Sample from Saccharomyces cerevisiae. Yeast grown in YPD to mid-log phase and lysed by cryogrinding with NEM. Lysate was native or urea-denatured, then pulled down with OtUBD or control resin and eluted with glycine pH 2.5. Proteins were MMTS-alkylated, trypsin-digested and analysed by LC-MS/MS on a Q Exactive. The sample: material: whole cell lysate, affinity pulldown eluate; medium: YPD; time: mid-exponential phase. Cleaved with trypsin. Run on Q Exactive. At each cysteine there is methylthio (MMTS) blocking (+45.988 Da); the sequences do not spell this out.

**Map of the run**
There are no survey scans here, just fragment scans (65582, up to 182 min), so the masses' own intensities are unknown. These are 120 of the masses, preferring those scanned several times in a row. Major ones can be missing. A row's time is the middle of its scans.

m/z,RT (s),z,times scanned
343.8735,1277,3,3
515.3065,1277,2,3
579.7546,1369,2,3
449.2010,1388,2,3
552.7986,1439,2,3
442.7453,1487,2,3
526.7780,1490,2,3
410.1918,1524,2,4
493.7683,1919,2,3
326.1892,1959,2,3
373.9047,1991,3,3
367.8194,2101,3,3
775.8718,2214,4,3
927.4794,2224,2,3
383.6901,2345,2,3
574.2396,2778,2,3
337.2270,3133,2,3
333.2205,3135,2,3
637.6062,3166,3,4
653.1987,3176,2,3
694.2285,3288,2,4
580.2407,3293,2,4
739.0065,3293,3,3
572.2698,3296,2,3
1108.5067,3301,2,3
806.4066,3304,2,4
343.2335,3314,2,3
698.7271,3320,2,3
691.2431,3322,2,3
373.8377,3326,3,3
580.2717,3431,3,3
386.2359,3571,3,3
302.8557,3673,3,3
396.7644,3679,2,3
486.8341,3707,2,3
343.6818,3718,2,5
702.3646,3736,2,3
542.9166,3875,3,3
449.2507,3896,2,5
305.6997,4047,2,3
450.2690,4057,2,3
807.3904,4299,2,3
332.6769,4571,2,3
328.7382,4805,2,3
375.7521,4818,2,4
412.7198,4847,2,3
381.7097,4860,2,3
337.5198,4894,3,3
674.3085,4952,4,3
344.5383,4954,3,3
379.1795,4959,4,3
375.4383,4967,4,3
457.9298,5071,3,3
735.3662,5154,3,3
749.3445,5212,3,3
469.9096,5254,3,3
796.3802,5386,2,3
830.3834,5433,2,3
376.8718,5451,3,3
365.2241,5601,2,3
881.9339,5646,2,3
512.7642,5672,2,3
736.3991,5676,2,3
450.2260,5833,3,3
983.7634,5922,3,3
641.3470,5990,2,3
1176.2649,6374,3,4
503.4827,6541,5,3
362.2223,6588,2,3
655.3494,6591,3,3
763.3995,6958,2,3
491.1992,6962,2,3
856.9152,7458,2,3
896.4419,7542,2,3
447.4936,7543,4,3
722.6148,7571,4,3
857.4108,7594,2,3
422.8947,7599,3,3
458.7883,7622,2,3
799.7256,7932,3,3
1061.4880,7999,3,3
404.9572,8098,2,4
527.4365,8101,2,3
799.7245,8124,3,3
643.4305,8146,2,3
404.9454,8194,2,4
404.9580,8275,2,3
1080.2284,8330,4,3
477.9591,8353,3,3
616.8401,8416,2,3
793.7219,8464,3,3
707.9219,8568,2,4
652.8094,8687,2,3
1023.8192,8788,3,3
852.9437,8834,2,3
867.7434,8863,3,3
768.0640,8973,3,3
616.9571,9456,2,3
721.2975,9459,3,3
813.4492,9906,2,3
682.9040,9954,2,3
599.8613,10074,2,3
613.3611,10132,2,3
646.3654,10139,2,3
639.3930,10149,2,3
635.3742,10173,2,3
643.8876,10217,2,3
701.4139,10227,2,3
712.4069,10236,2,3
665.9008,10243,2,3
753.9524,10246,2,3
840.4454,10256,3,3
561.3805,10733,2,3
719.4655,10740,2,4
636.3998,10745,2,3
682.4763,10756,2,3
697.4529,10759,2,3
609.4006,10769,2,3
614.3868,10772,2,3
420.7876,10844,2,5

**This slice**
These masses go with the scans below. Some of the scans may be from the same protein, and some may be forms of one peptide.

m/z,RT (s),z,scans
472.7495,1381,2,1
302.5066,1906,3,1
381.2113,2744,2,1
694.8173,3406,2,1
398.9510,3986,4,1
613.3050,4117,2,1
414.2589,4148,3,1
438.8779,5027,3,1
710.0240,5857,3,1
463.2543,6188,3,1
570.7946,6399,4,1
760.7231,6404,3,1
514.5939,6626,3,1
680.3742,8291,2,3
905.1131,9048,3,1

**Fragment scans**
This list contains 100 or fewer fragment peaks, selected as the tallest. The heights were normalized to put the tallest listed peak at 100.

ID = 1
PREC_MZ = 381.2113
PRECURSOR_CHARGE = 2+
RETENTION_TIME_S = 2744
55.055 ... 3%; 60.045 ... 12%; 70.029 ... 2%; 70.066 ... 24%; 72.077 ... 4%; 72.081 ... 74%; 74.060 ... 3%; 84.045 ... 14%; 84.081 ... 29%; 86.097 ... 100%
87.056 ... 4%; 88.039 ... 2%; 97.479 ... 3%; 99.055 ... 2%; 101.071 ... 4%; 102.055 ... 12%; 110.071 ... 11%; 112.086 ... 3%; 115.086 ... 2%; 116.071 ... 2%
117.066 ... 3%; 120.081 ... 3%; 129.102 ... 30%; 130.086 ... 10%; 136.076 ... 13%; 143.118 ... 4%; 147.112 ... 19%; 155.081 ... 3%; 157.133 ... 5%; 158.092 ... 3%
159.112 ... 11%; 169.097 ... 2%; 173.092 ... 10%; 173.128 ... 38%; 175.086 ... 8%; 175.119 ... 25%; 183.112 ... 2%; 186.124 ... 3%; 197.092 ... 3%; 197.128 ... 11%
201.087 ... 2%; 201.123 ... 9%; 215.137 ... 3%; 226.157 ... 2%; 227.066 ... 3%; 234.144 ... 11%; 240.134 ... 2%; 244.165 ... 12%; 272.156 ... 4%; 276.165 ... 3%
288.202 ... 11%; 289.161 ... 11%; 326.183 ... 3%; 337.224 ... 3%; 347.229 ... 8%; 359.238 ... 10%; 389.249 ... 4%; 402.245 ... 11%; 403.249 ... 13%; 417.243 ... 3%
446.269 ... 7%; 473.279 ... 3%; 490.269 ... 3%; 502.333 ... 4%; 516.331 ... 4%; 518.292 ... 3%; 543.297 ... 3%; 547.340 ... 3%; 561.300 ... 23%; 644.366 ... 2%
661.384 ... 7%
Proposed peptide: SLDSAIR [98%]
Identified fragments: a1 60.045; immonium L/I 86.097; immonium D 88.039; immonium R-NH3 112.086; y1-NH3 158.092; a2 173.128; y1 175.119; b2-H2O 183.112; b2 201.123; y2 288.202; y3 359.238; y4 446.269; y5 561.300

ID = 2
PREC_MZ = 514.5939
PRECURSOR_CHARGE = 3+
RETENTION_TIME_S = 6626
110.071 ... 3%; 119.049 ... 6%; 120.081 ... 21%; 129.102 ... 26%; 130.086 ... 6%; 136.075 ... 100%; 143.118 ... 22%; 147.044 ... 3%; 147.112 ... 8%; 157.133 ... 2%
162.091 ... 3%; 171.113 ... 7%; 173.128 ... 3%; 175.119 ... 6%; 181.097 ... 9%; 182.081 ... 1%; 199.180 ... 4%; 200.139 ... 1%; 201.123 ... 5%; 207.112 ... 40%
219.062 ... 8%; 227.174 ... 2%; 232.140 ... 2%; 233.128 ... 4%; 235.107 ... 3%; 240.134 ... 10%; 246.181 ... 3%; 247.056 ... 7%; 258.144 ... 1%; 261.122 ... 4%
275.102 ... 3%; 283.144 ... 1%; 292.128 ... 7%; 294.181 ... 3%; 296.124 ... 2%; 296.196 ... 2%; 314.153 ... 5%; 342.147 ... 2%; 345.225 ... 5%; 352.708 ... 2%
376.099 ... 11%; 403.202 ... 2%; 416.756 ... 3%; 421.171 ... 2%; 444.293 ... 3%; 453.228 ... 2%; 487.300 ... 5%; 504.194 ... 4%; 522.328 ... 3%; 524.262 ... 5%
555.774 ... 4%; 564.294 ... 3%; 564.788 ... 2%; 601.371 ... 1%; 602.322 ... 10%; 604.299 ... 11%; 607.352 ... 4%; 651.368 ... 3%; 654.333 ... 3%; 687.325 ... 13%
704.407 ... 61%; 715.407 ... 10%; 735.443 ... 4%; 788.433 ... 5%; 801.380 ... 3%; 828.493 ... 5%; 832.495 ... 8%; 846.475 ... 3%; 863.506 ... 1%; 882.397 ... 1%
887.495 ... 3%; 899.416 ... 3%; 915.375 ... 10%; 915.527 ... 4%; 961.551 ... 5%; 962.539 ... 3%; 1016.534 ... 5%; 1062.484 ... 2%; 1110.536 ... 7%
Proposed peptide: SFYQEVHELYVK [98%]
Identified fragments: immonium H 110.071; immonium F 120.081; y1-H2O 129.102; y1-NH3 130.086; immonium Y 136.075; y1 147.112; a2 207.112; b2 235.107; y2 246.181; internal YQE 421.171; y4 522.328; y5 651.368; y10++ 654.333; y6 788.433; y7 887.495; y8 1016.534

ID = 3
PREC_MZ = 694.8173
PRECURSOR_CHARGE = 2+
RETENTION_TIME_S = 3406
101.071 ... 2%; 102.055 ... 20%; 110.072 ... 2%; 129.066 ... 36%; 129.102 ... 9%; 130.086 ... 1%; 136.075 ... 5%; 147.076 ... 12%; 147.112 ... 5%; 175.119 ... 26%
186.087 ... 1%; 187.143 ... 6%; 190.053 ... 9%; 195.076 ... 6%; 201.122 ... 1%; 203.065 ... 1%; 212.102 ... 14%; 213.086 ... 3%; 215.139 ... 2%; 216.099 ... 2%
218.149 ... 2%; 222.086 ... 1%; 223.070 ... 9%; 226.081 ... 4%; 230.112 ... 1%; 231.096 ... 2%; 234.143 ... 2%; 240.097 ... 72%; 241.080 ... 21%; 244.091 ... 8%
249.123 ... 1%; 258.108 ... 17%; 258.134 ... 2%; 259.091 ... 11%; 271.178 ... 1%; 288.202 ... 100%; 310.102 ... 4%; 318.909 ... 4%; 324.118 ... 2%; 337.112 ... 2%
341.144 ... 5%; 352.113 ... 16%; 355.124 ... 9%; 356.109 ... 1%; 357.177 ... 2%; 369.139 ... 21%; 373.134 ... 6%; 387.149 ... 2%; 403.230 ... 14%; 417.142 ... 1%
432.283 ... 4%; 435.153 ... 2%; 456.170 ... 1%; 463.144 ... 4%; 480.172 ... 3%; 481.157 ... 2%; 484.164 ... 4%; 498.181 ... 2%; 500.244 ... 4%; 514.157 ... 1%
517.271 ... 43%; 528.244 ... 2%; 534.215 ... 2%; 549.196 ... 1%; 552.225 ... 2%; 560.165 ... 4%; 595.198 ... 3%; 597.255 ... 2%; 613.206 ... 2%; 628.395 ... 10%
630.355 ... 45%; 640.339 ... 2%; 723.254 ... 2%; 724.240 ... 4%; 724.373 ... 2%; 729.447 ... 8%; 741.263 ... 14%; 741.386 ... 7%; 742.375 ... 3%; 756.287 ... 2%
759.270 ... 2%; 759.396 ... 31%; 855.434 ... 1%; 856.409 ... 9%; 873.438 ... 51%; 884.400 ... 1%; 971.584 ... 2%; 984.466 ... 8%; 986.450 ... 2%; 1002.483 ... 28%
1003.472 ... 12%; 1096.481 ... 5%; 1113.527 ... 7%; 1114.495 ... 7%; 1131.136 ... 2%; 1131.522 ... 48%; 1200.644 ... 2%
Proposed peptide: EQEENEINDIR [99%]
Identified fragments: immonium Q 101.071; a1 102.055; y1 175.119; internal EN-CO 216.099; internal EN-H2O 226.081; a2 230.112; internal EE-CO 231.096; b2-H2O 240.097; b2-NH3 241.080; internal EN 244.091; b2 258.108; internal EE 259.091; y2-NH3 271.178; y2 288.202; internal EEN-H2O 355.124; internal NEI 357.177; b3-H2O 369.139; internal EEN 373.134; b3 387.149; y3 403.230; b4-H2O 498.181; y4-NH3 500.244; y4 517.271; b5-NH3 613.206; y5 630.355; b6-H2O 741.263; y6-H2O 741.386; y6-NH3 742.375; b6 759.270; y6 759.396; y7-H2O 855.434; y7-NH3 856.409; y7 873.438; y8-H2O 984.466; y8 1002.483; y9-NH3 1114.495; y9 1131.522

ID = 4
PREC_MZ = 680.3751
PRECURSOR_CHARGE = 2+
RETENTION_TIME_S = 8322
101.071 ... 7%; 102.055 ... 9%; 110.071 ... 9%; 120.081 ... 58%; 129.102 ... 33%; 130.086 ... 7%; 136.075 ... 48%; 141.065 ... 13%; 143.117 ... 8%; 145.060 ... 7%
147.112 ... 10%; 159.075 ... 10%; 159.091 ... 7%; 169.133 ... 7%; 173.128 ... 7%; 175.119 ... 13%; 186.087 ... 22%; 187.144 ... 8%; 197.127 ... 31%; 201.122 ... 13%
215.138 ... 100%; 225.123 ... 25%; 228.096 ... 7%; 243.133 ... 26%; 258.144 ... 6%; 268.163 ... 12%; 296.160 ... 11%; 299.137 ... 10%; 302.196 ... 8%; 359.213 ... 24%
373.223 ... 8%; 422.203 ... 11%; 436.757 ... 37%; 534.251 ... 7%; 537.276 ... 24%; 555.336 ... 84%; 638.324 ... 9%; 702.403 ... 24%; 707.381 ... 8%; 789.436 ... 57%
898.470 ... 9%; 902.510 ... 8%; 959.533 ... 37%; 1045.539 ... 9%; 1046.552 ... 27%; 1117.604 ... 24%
Proposed peptide: no confident match

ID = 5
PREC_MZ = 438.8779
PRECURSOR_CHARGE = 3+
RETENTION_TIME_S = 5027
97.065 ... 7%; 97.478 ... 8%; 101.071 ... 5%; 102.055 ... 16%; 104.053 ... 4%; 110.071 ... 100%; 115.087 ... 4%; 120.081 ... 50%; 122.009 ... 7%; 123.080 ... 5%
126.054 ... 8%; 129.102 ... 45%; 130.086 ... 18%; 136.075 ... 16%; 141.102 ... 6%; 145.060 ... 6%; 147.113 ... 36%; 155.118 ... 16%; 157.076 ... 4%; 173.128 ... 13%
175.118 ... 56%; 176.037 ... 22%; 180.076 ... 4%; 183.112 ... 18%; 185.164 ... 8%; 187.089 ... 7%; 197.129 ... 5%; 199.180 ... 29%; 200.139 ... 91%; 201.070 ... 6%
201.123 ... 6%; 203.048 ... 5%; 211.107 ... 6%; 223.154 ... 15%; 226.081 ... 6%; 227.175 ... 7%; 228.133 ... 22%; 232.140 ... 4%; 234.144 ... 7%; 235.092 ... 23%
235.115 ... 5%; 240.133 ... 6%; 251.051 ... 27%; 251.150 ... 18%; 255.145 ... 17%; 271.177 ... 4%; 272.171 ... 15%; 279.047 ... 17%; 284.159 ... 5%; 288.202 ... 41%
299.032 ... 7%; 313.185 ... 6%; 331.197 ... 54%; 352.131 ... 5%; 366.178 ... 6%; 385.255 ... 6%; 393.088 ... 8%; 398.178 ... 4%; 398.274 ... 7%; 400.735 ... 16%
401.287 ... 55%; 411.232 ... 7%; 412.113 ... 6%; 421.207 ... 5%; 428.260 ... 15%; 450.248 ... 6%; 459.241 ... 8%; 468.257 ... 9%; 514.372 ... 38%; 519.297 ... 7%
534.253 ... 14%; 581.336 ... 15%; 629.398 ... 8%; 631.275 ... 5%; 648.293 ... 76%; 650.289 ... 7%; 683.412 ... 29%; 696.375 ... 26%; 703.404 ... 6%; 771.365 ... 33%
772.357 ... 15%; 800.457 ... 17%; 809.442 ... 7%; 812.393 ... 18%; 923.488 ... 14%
Proposed peptide: ICENLDIHPSK [99%]
Identified fragments: immonium E 102.055; immonium H 110.071; y1-H2O 129.102; y1-NH3 130.086; y1 147.113; y2 234.144; a2 235.092; y3-H2O 313.185; y3 331.197; internal DIH 366.178; internal CEN 393.088; y4-H2O 450.248; y4 468.257; y5 581.336; y6 696.375; y7 809.442; y8 923.488

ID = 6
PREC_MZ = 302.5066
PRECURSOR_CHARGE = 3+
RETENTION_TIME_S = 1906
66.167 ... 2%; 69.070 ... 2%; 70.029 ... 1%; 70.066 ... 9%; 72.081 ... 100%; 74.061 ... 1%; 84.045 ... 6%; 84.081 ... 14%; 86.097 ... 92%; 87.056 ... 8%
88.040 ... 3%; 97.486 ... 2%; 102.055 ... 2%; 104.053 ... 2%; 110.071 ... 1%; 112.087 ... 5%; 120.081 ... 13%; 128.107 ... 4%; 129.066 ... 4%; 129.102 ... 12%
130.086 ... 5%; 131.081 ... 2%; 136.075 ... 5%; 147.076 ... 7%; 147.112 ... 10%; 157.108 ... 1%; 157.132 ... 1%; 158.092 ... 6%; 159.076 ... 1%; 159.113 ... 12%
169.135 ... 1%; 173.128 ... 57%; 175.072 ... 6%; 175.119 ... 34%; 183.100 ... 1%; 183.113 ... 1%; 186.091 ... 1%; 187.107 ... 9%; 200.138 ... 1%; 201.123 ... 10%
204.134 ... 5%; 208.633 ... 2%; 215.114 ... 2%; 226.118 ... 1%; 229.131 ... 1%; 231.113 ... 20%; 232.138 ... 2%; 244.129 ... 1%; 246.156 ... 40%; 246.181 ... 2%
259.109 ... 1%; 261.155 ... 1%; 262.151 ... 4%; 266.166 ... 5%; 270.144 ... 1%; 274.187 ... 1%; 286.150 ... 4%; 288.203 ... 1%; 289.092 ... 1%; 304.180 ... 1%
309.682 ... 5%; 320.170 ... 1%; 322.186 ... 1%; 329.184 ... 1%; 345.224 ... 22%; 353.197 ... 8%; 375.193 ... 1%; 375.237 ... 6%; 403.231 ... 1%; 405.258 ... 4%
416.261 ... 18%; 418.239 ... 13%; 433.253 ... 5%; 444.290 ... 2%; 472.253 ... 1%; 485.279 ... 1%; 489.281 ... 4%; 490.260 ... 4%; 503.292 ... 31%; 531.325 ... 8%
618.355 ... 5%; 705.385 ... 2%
Proposed peptide: SLSSIDKR [99%]
Identified fragments: immonium K-NH3 84.081; immonium L/I 86.097; immonium D 88.040; immonium R-NH3 112.087; y1-H2O 157.108; y1-NH3 158.092; a2 173.128; y1 175.119; b2-H2O 183.113; b2 201.123; y4++ 266.166; b3-H2O 270.144; y5++ 309.682; y6++ 353.197; y3 418.239; y4 531.325; y5 618.355; y6 705.385

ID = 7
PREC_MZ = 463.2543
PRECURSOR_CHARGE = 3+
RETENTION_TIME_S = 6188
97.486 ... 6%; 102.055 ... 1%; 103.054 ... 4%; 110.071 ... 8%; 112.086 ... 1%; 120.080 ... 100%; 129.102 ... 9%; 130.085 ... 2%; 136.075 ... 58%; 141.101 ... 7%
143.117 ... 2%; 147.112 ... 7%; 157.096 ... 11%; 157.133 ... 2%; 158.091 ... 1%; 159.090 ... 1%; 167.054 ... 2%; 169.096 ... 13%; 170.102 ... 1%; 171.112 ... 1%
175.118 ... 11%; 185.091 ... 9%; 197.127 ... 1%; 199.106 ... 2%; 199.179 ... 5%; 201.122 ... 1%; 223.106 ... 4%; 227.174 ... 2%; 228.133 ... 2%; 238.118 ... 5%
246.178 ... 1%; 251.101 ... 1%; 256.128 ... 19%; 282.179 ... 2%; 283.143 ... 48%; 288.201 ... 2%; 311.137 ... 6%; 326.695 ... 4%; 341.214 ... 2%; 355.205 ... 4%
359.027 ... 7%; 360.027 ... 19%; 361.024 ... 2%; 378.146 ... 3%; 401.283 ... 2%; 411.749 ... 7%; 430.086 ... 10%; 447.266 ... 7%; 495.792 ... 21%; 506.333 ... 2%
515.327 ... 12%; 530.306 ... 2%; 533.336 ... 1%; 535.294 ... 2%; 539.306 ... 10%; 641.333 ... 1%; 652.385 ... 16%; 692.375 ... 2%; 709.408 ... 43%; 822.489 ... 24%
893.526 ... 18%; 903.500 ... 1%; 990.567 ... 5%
Proposed peptide: FYSPALGHNLLR [99%]
Identified fragments: immonium H 110.071; immonium R-NH3 112.086; immonium F 120.080; immonium Y 136.075; internal PA-CO 141.101; internal LG-CO 143.117; internal SP-CO 157.096; y1-NH3 158.091; internal PA 169.096; internal PA isotope 170.102; internal LG 171.112; y1 175.118; internal SP 185.091; internal LL-CO 199.179; internal YS-CO 223.106; internal LL 227.174; internal NL 228.133; internal SPA-H2O 238.118; internal YS 251.101; internal SPA 256.128; internal PAL 282.179; a2 283.143; y2 288.201; b2 311.137; y5++ 326.695; internal NLL 341.214; y6++ 355.205; y3 401.283; y7++ 411.749; y8++ 447.266; y9++ 495.792; y4 515.327; y10-H2O++ 530.306; y10++ 539.306; y5 652.385; y6-NH3 692.375; y6 709.408; y7 822.489; y8 893.526

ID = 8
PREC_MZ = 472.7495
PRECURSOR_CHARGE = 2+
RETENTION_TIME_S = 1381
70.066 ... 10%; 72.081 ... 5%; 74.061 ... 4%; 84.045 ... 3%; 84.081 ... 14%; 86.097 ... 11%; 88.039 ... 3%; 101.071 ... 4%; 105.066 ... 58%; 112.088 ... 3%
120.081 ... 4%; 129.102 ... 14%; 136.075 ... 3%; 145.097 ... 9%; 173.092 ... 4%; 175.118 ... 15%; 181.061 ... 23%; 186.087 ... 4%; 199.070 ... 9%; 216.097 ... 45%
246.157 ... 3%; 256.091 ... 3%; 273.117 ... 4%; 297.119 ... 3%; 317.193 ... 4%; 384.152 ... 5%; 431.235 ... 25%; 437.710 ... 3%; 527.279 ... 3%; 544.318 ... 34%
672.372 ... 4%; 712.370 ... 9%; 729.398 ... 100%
Proposed peptide: SQGQINAAR [99%]
Identified fragments: immonium Q-NH3 84.045; immonium L/I 86.097; immonium Q 101.071; immonium R-NH3 112.088; y1 175.118; internal QG 186.087; b2-NH3 199.070; b2 216.097; y2 246.157; b3-NH3 256.091; b3 273.117; y3 317.193; b4-NH3 384.152; y4 431.235; y5 544.318; y6 672.372; y7-NH3 712.370; y7 729.398

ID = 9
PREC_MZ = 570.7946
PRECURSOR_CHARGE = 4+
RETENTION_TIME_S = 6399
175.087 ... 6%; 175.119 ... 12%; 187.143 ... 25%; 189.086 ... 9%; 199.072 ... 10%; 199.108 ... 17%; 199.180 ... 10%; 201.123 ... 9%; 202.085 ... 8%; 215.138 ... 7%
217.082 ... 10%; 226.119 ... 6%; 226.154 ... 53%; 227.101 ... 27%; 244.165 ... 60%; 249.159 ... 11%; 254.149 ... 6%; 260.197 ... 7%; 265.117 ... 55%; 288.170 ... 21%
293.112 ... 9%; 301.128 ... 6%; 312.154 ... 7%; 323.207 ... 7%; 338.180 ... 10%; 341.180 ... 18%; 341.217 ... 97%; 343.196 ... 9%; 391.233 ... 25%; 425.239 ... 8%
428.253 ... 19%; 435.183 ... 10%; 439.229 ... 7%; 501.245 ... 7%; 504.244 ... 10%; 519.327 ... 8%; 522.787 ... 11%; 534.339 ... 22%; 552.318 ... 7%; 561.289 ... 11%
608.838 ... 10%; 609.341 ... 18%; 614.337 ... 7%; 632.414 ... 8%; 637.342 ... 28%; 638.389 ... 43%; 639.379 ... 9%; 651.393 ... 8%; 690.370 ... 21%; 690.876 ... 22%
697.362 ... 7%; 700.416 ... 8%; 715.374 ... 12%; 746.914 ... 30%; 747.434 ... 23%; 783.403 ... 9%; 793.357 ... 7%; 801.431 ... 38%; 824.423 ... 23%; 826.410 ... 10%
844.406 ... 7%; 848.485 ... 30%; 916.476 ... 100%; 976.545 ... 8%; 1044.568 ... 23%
Proposed peptide: YETVHYLTPEAQTDIKFPK [99%]
Identified fragments: y2-H2O 226.154; y2 244.165; a2 265.117; b2 293.112; internal TVH 338.180; y3 391.233; internal TVHY 501.245; b8++ 504.244; y4 519.327; y5 632.414; y11++ 637.342; y6 747.434; b6 793.357; y7 848.485; y8 976.545

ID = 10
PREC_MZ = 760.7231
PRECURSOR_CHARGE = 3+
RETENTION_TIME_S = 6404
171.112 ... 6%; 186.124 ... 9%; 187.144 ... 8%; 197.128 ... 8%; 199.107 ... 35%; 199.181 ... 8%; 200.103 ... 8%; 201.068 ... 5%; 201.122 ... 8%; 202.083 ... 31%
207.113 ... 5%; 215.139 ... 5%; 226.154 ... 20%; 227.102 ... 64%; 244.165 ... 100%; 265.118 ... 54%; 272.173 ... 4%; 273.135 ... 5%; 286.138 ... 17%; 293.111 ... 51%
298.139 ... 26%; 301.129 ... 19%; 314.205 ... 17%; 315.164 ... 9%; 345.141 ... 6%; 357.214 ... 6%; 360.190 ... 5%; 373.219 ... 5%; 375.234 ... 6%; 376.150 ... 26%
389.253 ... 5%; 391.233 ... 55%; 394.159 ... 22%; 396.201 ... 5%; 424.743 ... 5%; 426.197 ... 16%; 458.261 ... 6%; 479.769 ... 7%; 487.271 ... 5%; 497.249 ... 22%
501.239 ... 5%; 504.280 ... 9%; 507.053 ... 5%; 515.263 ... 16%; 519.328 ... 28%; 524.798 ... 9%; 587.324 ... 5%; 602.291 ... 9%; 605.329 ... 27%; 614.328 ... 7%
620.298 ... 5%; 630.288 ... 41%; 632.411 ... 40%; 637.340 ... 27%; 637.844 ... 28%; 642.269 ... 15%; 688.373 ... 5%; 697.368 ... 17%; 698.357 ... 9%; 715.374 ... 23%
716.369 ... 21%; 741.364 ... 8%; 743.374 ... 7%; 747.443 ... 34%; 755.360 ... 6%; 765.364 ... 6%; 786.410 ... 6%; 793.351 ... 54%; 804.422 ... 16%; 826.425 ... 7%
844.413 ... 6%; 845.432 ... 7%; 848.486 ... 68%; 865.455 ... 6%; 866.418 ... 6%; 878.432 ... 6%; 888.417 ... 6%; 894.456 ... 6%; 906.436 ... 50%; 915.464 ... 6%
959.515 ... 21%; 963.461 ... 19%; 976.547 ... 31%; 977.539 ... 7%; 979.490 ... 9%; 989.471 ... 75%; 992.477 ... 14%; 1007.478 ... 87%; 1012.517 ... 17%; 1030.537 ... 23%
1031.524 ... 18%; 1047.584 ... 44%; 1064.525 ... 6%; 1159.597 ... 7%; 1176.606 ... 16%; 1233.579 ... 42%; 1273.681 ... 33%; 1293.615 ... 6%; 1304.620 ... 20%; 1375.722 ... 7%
The same neutral mass as scan 9, at another charge and at about the same time. Shared peaks include scan 9's y2, y3, y4, y5, y6, y7, y8 and y11++.
Proposed peptide: YETVHYLTPEAQTDIKFPK [99%]
Identified fragments: internal TP-CO 171.112; internal LT-CO 187.144; internal LT-H2O 197.128; internal TP 199.107; internal AQ 200.103; internal TV 201.122; internal LT 215.139; y2-H2O 226.154; internal PE 227.102; y2 244.165; a2 265.118; internal HY-CO 273.135; b2 293.111; internal PEA 298.139; internal HY 301.129; internal QTD 345.141; internal DIK 357.214; y3-H2O 373.219; b3-H2O 376.150; internal IKF 389.253; y3 391.233; b3 394.159; y7++ 424.743; internal PEAQ 426.197; internal TDIK 458.261; y8-H2O++ 479.769; internal DIKF 504.280; internal HYLT 515.263; y4 519.328; a5 602.291; b5 630.288; y5 632.411; y11++ 637.340; y11++ isotope 637.844; internal PEAQTD 642.269; y6 747.443; b6 793.351; y7 848.486; b7-H2O 888.417; y15++ 894.456; b7 906.436; y8-NH3 959.515; y8 976.547; a8 979.490; b8-H2O 989.471; b8 1007.478; y9-NH3 1030.537; y9 1047.584; y10-NH3 1159.597; y10 1176.606; b10 1233.579; y11 1273.681; b11 1304.620

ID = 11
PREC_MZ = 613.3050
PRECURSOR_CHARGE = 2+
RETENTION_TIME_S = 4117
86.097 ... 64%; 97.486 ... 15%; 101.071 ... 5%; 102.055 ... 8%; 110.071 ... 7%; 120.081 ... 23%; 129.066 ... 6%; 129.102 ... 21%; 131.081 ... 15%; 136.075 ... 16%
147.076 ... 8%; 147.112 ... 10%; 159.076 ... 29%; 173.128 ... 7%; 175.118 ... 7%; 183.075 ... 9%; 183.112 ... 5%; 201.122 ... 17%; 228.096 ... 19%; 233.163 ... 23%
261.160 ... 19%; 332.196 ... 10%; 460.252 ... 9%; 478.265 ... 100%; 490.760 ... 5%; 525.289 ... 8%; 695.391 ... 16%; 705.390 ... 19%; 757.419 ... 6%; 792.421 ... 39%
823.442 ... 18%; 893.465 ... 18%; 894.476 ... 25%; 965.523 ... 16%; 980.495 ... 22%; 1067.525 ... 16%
Proposed peptide: ASSSTSNLPSFK [99%]
Identified fragments: immonium L/I 86.097; immonium F 120.081; y1-H2O 129.102; a2 131.081; y1 147.112; b2 159.076; b3-H2O 228.096; y4-H2O 460.252; y4 478.265; y9++ 490.760; y6 705.390; y7 792.421; y8 893.465; y9 980.495; y10 1067.525

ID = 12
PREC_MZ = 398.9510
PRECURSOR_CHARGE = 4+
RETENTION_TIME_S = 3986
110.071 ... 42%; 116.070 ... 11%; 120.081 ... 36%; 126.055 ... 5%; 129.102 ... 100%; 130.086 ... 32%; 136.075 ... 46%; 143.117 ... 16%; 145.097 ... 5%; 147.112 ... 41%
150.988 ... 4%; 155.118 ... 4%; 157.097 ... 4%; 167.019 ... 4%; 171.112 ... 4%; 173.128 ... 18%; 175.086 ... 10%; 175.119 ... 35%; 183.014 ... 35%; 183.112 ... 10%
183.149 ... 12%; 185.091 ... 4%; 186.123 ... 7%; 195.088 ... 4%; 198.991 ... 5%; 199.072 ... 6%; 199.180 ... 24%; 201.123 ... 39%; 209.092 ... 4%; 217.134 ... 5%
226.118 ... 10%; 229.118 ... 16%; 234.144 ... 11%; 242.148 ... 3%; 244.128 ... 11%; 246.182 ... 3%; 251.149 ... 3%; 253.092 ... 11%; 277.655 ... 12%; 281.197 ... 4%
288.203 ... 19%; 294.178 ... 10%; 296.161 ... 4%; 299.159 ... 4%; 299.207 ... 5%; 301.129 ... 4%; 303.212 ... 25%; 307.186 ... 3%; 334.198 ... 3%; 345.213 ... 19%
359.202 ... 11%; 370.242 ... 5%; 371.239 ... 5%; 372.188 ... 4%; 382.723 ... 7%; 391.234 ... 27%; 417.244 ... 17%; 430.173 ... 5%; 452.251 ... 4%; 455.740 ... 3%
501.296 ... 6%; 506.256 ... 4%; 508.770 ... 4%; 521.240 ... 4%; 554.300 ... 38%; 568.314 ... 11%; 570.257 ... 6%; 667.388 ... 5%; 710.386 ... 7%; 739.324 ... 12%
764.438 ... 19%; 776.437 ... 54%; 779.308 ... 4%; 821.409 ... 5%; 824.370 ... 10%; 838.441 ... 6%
Proposed peptide: AKDDFHDPIHELR [99%]
Identified fragments: immonium H 110.071; immonium F 120.081; y1 175.119; b2-NH3 183.112; y4++ 277.655; y2 288.203; y5++ 334.198; y6++ 382.723; y3 417.244; y8++ 508.770; y4 554.300; y5 667.388; y6 764.438

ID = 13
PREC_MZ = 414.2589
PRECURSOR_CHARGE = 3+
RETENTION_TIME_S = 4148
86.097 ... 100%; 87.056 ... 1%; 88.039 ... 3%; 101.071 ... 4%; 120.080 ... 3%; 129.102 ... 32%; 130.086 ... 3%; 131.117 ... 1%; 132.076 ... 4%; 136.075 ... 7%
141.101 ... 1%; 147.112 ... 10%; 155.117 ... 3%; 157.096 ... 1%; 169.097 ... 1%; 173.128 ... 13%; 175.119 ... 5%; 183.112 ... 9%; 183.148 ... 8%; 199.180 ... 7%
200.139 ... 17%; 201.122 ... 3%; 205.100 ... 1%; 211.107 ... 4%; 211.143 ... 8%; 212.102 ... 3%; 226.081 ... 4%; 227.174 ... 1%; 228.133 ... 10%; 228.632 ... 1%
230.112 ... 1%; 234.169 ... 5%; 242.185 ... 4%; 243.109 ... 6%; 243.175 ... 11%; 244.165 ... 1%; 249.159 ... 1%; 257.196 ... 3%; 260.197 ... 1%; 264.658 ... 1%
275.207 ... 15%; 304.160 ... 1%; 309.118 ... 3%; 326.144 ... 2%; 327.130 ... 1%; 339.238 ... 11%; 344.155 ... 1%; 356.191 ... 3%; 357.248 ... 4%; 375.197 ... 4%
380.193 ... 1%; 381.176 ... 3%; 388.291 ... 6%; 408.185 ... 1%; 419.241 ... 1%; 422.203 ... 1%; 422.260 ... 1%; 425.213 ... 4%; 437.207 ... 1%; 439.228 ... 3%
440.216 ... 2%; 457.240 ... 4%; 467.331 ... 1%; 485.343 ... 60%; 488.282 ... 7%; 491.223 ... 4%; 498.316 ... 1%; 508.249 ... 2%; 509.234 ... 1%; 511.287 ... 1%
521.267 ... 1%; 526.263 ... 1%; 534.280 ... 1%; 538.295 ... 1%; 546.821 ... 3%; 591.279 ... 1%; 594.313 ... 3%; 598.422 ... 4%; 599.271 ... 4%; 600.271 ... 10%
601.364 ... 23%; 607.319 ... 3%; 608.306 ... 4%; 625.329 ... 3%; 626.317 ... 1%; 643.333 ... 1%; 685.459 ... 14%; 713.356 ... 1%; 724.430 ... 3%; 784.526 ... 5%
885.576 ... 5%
Proposed peptide: LNQTVSIPLKK [99%]
Identified fragments: immonium L/I 86.097; immonium N 87.056; immonium Q 101.071; y1-H2O 129.102; y1-NH3 130.086; y1 147.112; internal TV-CO 173.128; internal TV-H2O 183.112; internal IP-CO 183.148; a2 200.139; internal TV 201.122; b2-NH3 211.107; internal IP 211.143; internal QT-H2O 212.102; b2 228.133; internal QT 230.112; internal LK 242.185; internal NQ 243.109; y4++ 243.175; y2-H2O 257.196; y2 275.207; internal NQT-H2O 326.144; internal PLK 339.238; internal NQT 344.155; b3 356.191; y3 388.291; b4-H2O 439.228; b4-NH3 440.216; b4 457.240; y4-H2O 467.331; y4 485.343; y9-H2O++ 498.316; b5-H2O 538.295; y5 598.422; b6-H2O 625.329; b6-NH3 626.317; b6 643.333; y6 685.459; y7 784.526; y8 885.576

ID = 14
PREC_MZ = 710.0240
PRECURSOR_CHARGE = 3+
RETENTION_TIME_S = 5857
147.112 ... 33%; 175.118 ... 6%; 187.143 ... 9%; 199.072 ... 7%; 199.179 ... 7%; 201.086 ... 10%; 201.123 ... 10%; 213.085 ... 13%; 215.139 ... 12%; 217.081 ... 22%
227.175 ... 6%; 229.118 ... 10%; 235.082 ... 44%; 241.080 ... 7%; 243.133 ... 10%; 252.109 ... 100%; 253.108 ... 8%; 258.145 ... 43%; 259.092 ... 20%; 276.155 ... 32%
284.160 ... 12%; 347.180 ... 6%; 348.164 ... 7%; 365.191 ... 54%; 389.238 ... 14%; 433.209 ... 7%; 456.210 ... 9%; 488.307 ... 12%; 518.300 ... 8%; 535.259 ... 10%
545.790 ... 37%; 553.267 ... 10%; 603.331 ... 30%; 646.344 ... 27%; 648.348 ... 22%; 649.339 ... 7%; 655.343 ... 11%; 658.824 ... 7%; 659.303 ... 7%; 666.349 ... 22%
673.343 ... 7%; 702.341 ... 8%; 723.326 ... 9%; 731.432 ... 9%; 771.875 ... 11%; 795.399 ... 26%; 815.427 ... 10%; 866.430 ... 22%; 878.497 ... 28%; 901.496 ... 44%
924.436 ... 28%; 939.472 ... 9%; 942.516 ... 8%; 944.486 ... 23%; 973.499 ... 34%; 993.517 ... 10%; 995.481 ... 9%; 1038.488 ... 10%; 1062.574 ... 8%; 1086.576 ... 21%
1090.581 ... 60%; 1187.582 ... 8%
Proposed peptide: NHLSTLEENPDFKDVIEK [99%]
Identified fragments: y1 147.112; internal TL-CO 187.143; internal LS 201.123; internal PD 213.085; internal TL 215.139; b2-NH3 235.082; internal EE-H2O 241.080; internal LE 243.133; b2 252.109; y2-H2O 258.145; internal EE 259.092; y2 276.155; b3-H2O 347.180; b3-NH3 348.164; b3 365.191; y3 389.238; y4 488.307; b5-H2O 535.259; y9++ 545.790; b5 553.267; y5 603.331; b6-H2O 648.348; b6-NH3 649.339; y11-NH3++ 658.824; b6 666.349; internal PDFKDV 702.341; y6 731.432; b7 795.399; y7 878.497; b8 924.436; y8 993.517; b9 1038.488; y9 1090.581; y10-NH3 1187.582

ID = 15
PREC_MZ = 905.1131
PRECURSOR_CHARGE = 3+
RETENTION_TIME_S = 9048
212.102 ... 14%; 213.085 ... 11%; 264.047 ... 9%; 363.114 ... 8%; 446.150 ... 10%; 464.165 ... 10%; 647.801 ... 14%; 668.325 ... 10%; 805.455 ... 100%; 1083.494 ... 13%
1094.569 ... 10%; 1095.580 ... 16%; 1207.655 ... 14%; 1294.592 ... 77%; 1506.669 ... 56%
Proposed peptide: GLKPDLENVQLPDPNCEPIATTFR [60%]
Identified fragments: internal PN 212.102; internal PD 213.085; internal NC 264.047; y11++ 647.801; internal PDLENV 668.325; y7 805.455; y9 1083.494; b10 1094.569; b11 1207.655; y11 1294.592; y13 1506.669

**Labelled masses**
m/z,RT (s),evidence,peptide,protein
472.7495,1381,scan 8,SQGQINAAR,MBF1
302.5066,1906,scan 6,SLSSIDKR,DGA1
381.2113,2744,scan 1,SLDSAIR,PRS5
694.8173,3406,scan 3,EQEENEINDIR,DRE2
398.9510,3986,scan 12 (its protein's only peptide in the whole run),AKDDFHDPIHELR,PSF2 (rests on one peptide)
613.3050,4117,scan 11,ASSSTSNLPSFK,DRE2
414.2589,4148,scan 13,LNQTVSIPLKK,DRE2
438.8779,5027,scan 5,ICENLDIHPSK,PRS5
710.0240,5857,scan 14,NHLSTLEENPDFKDVIEK,MGL2
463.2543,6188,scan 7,FYSPALGHNLLR,MGL2
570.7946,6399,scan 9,YETVHYLTPEAQTDIKFPK,DRE2
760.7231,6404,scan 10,YETVHYLTPEAQTDIKFPK,DRE2
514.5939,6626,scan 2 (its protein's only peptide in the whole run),SFYQEVHELYVK,TRS20 (rests on one peptide)
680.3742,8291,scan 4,unlabelled,-
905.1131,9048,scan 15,GLKPDLENVQLPDPNCEPIATTFR (uncertain),"MGL2, if the peptide is right"

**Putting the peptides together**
- Scans 1 and 5: 2 peptides of Ribose-phosphate pyrophosphokinase 5 (PRS5, Q12265). These scans cover residues 21-31 and 146-152 of its 496 residues.
- Scans 3, 9, 10, 11 and 13: 4 peptides of Fe-S cluster assembly protein DRE2 (DRE2, P36152). These scans cover residues 57-75, 125-135, 155-166 and 272-282 of its 348 residues.
- Scans 7 and 14: 2 peptides of Monoacylglycerol lipase (MGL2, Q03649). These scans cover residues 279-290 and 294-311 of its 449 residues. Scan 15 may belong here too.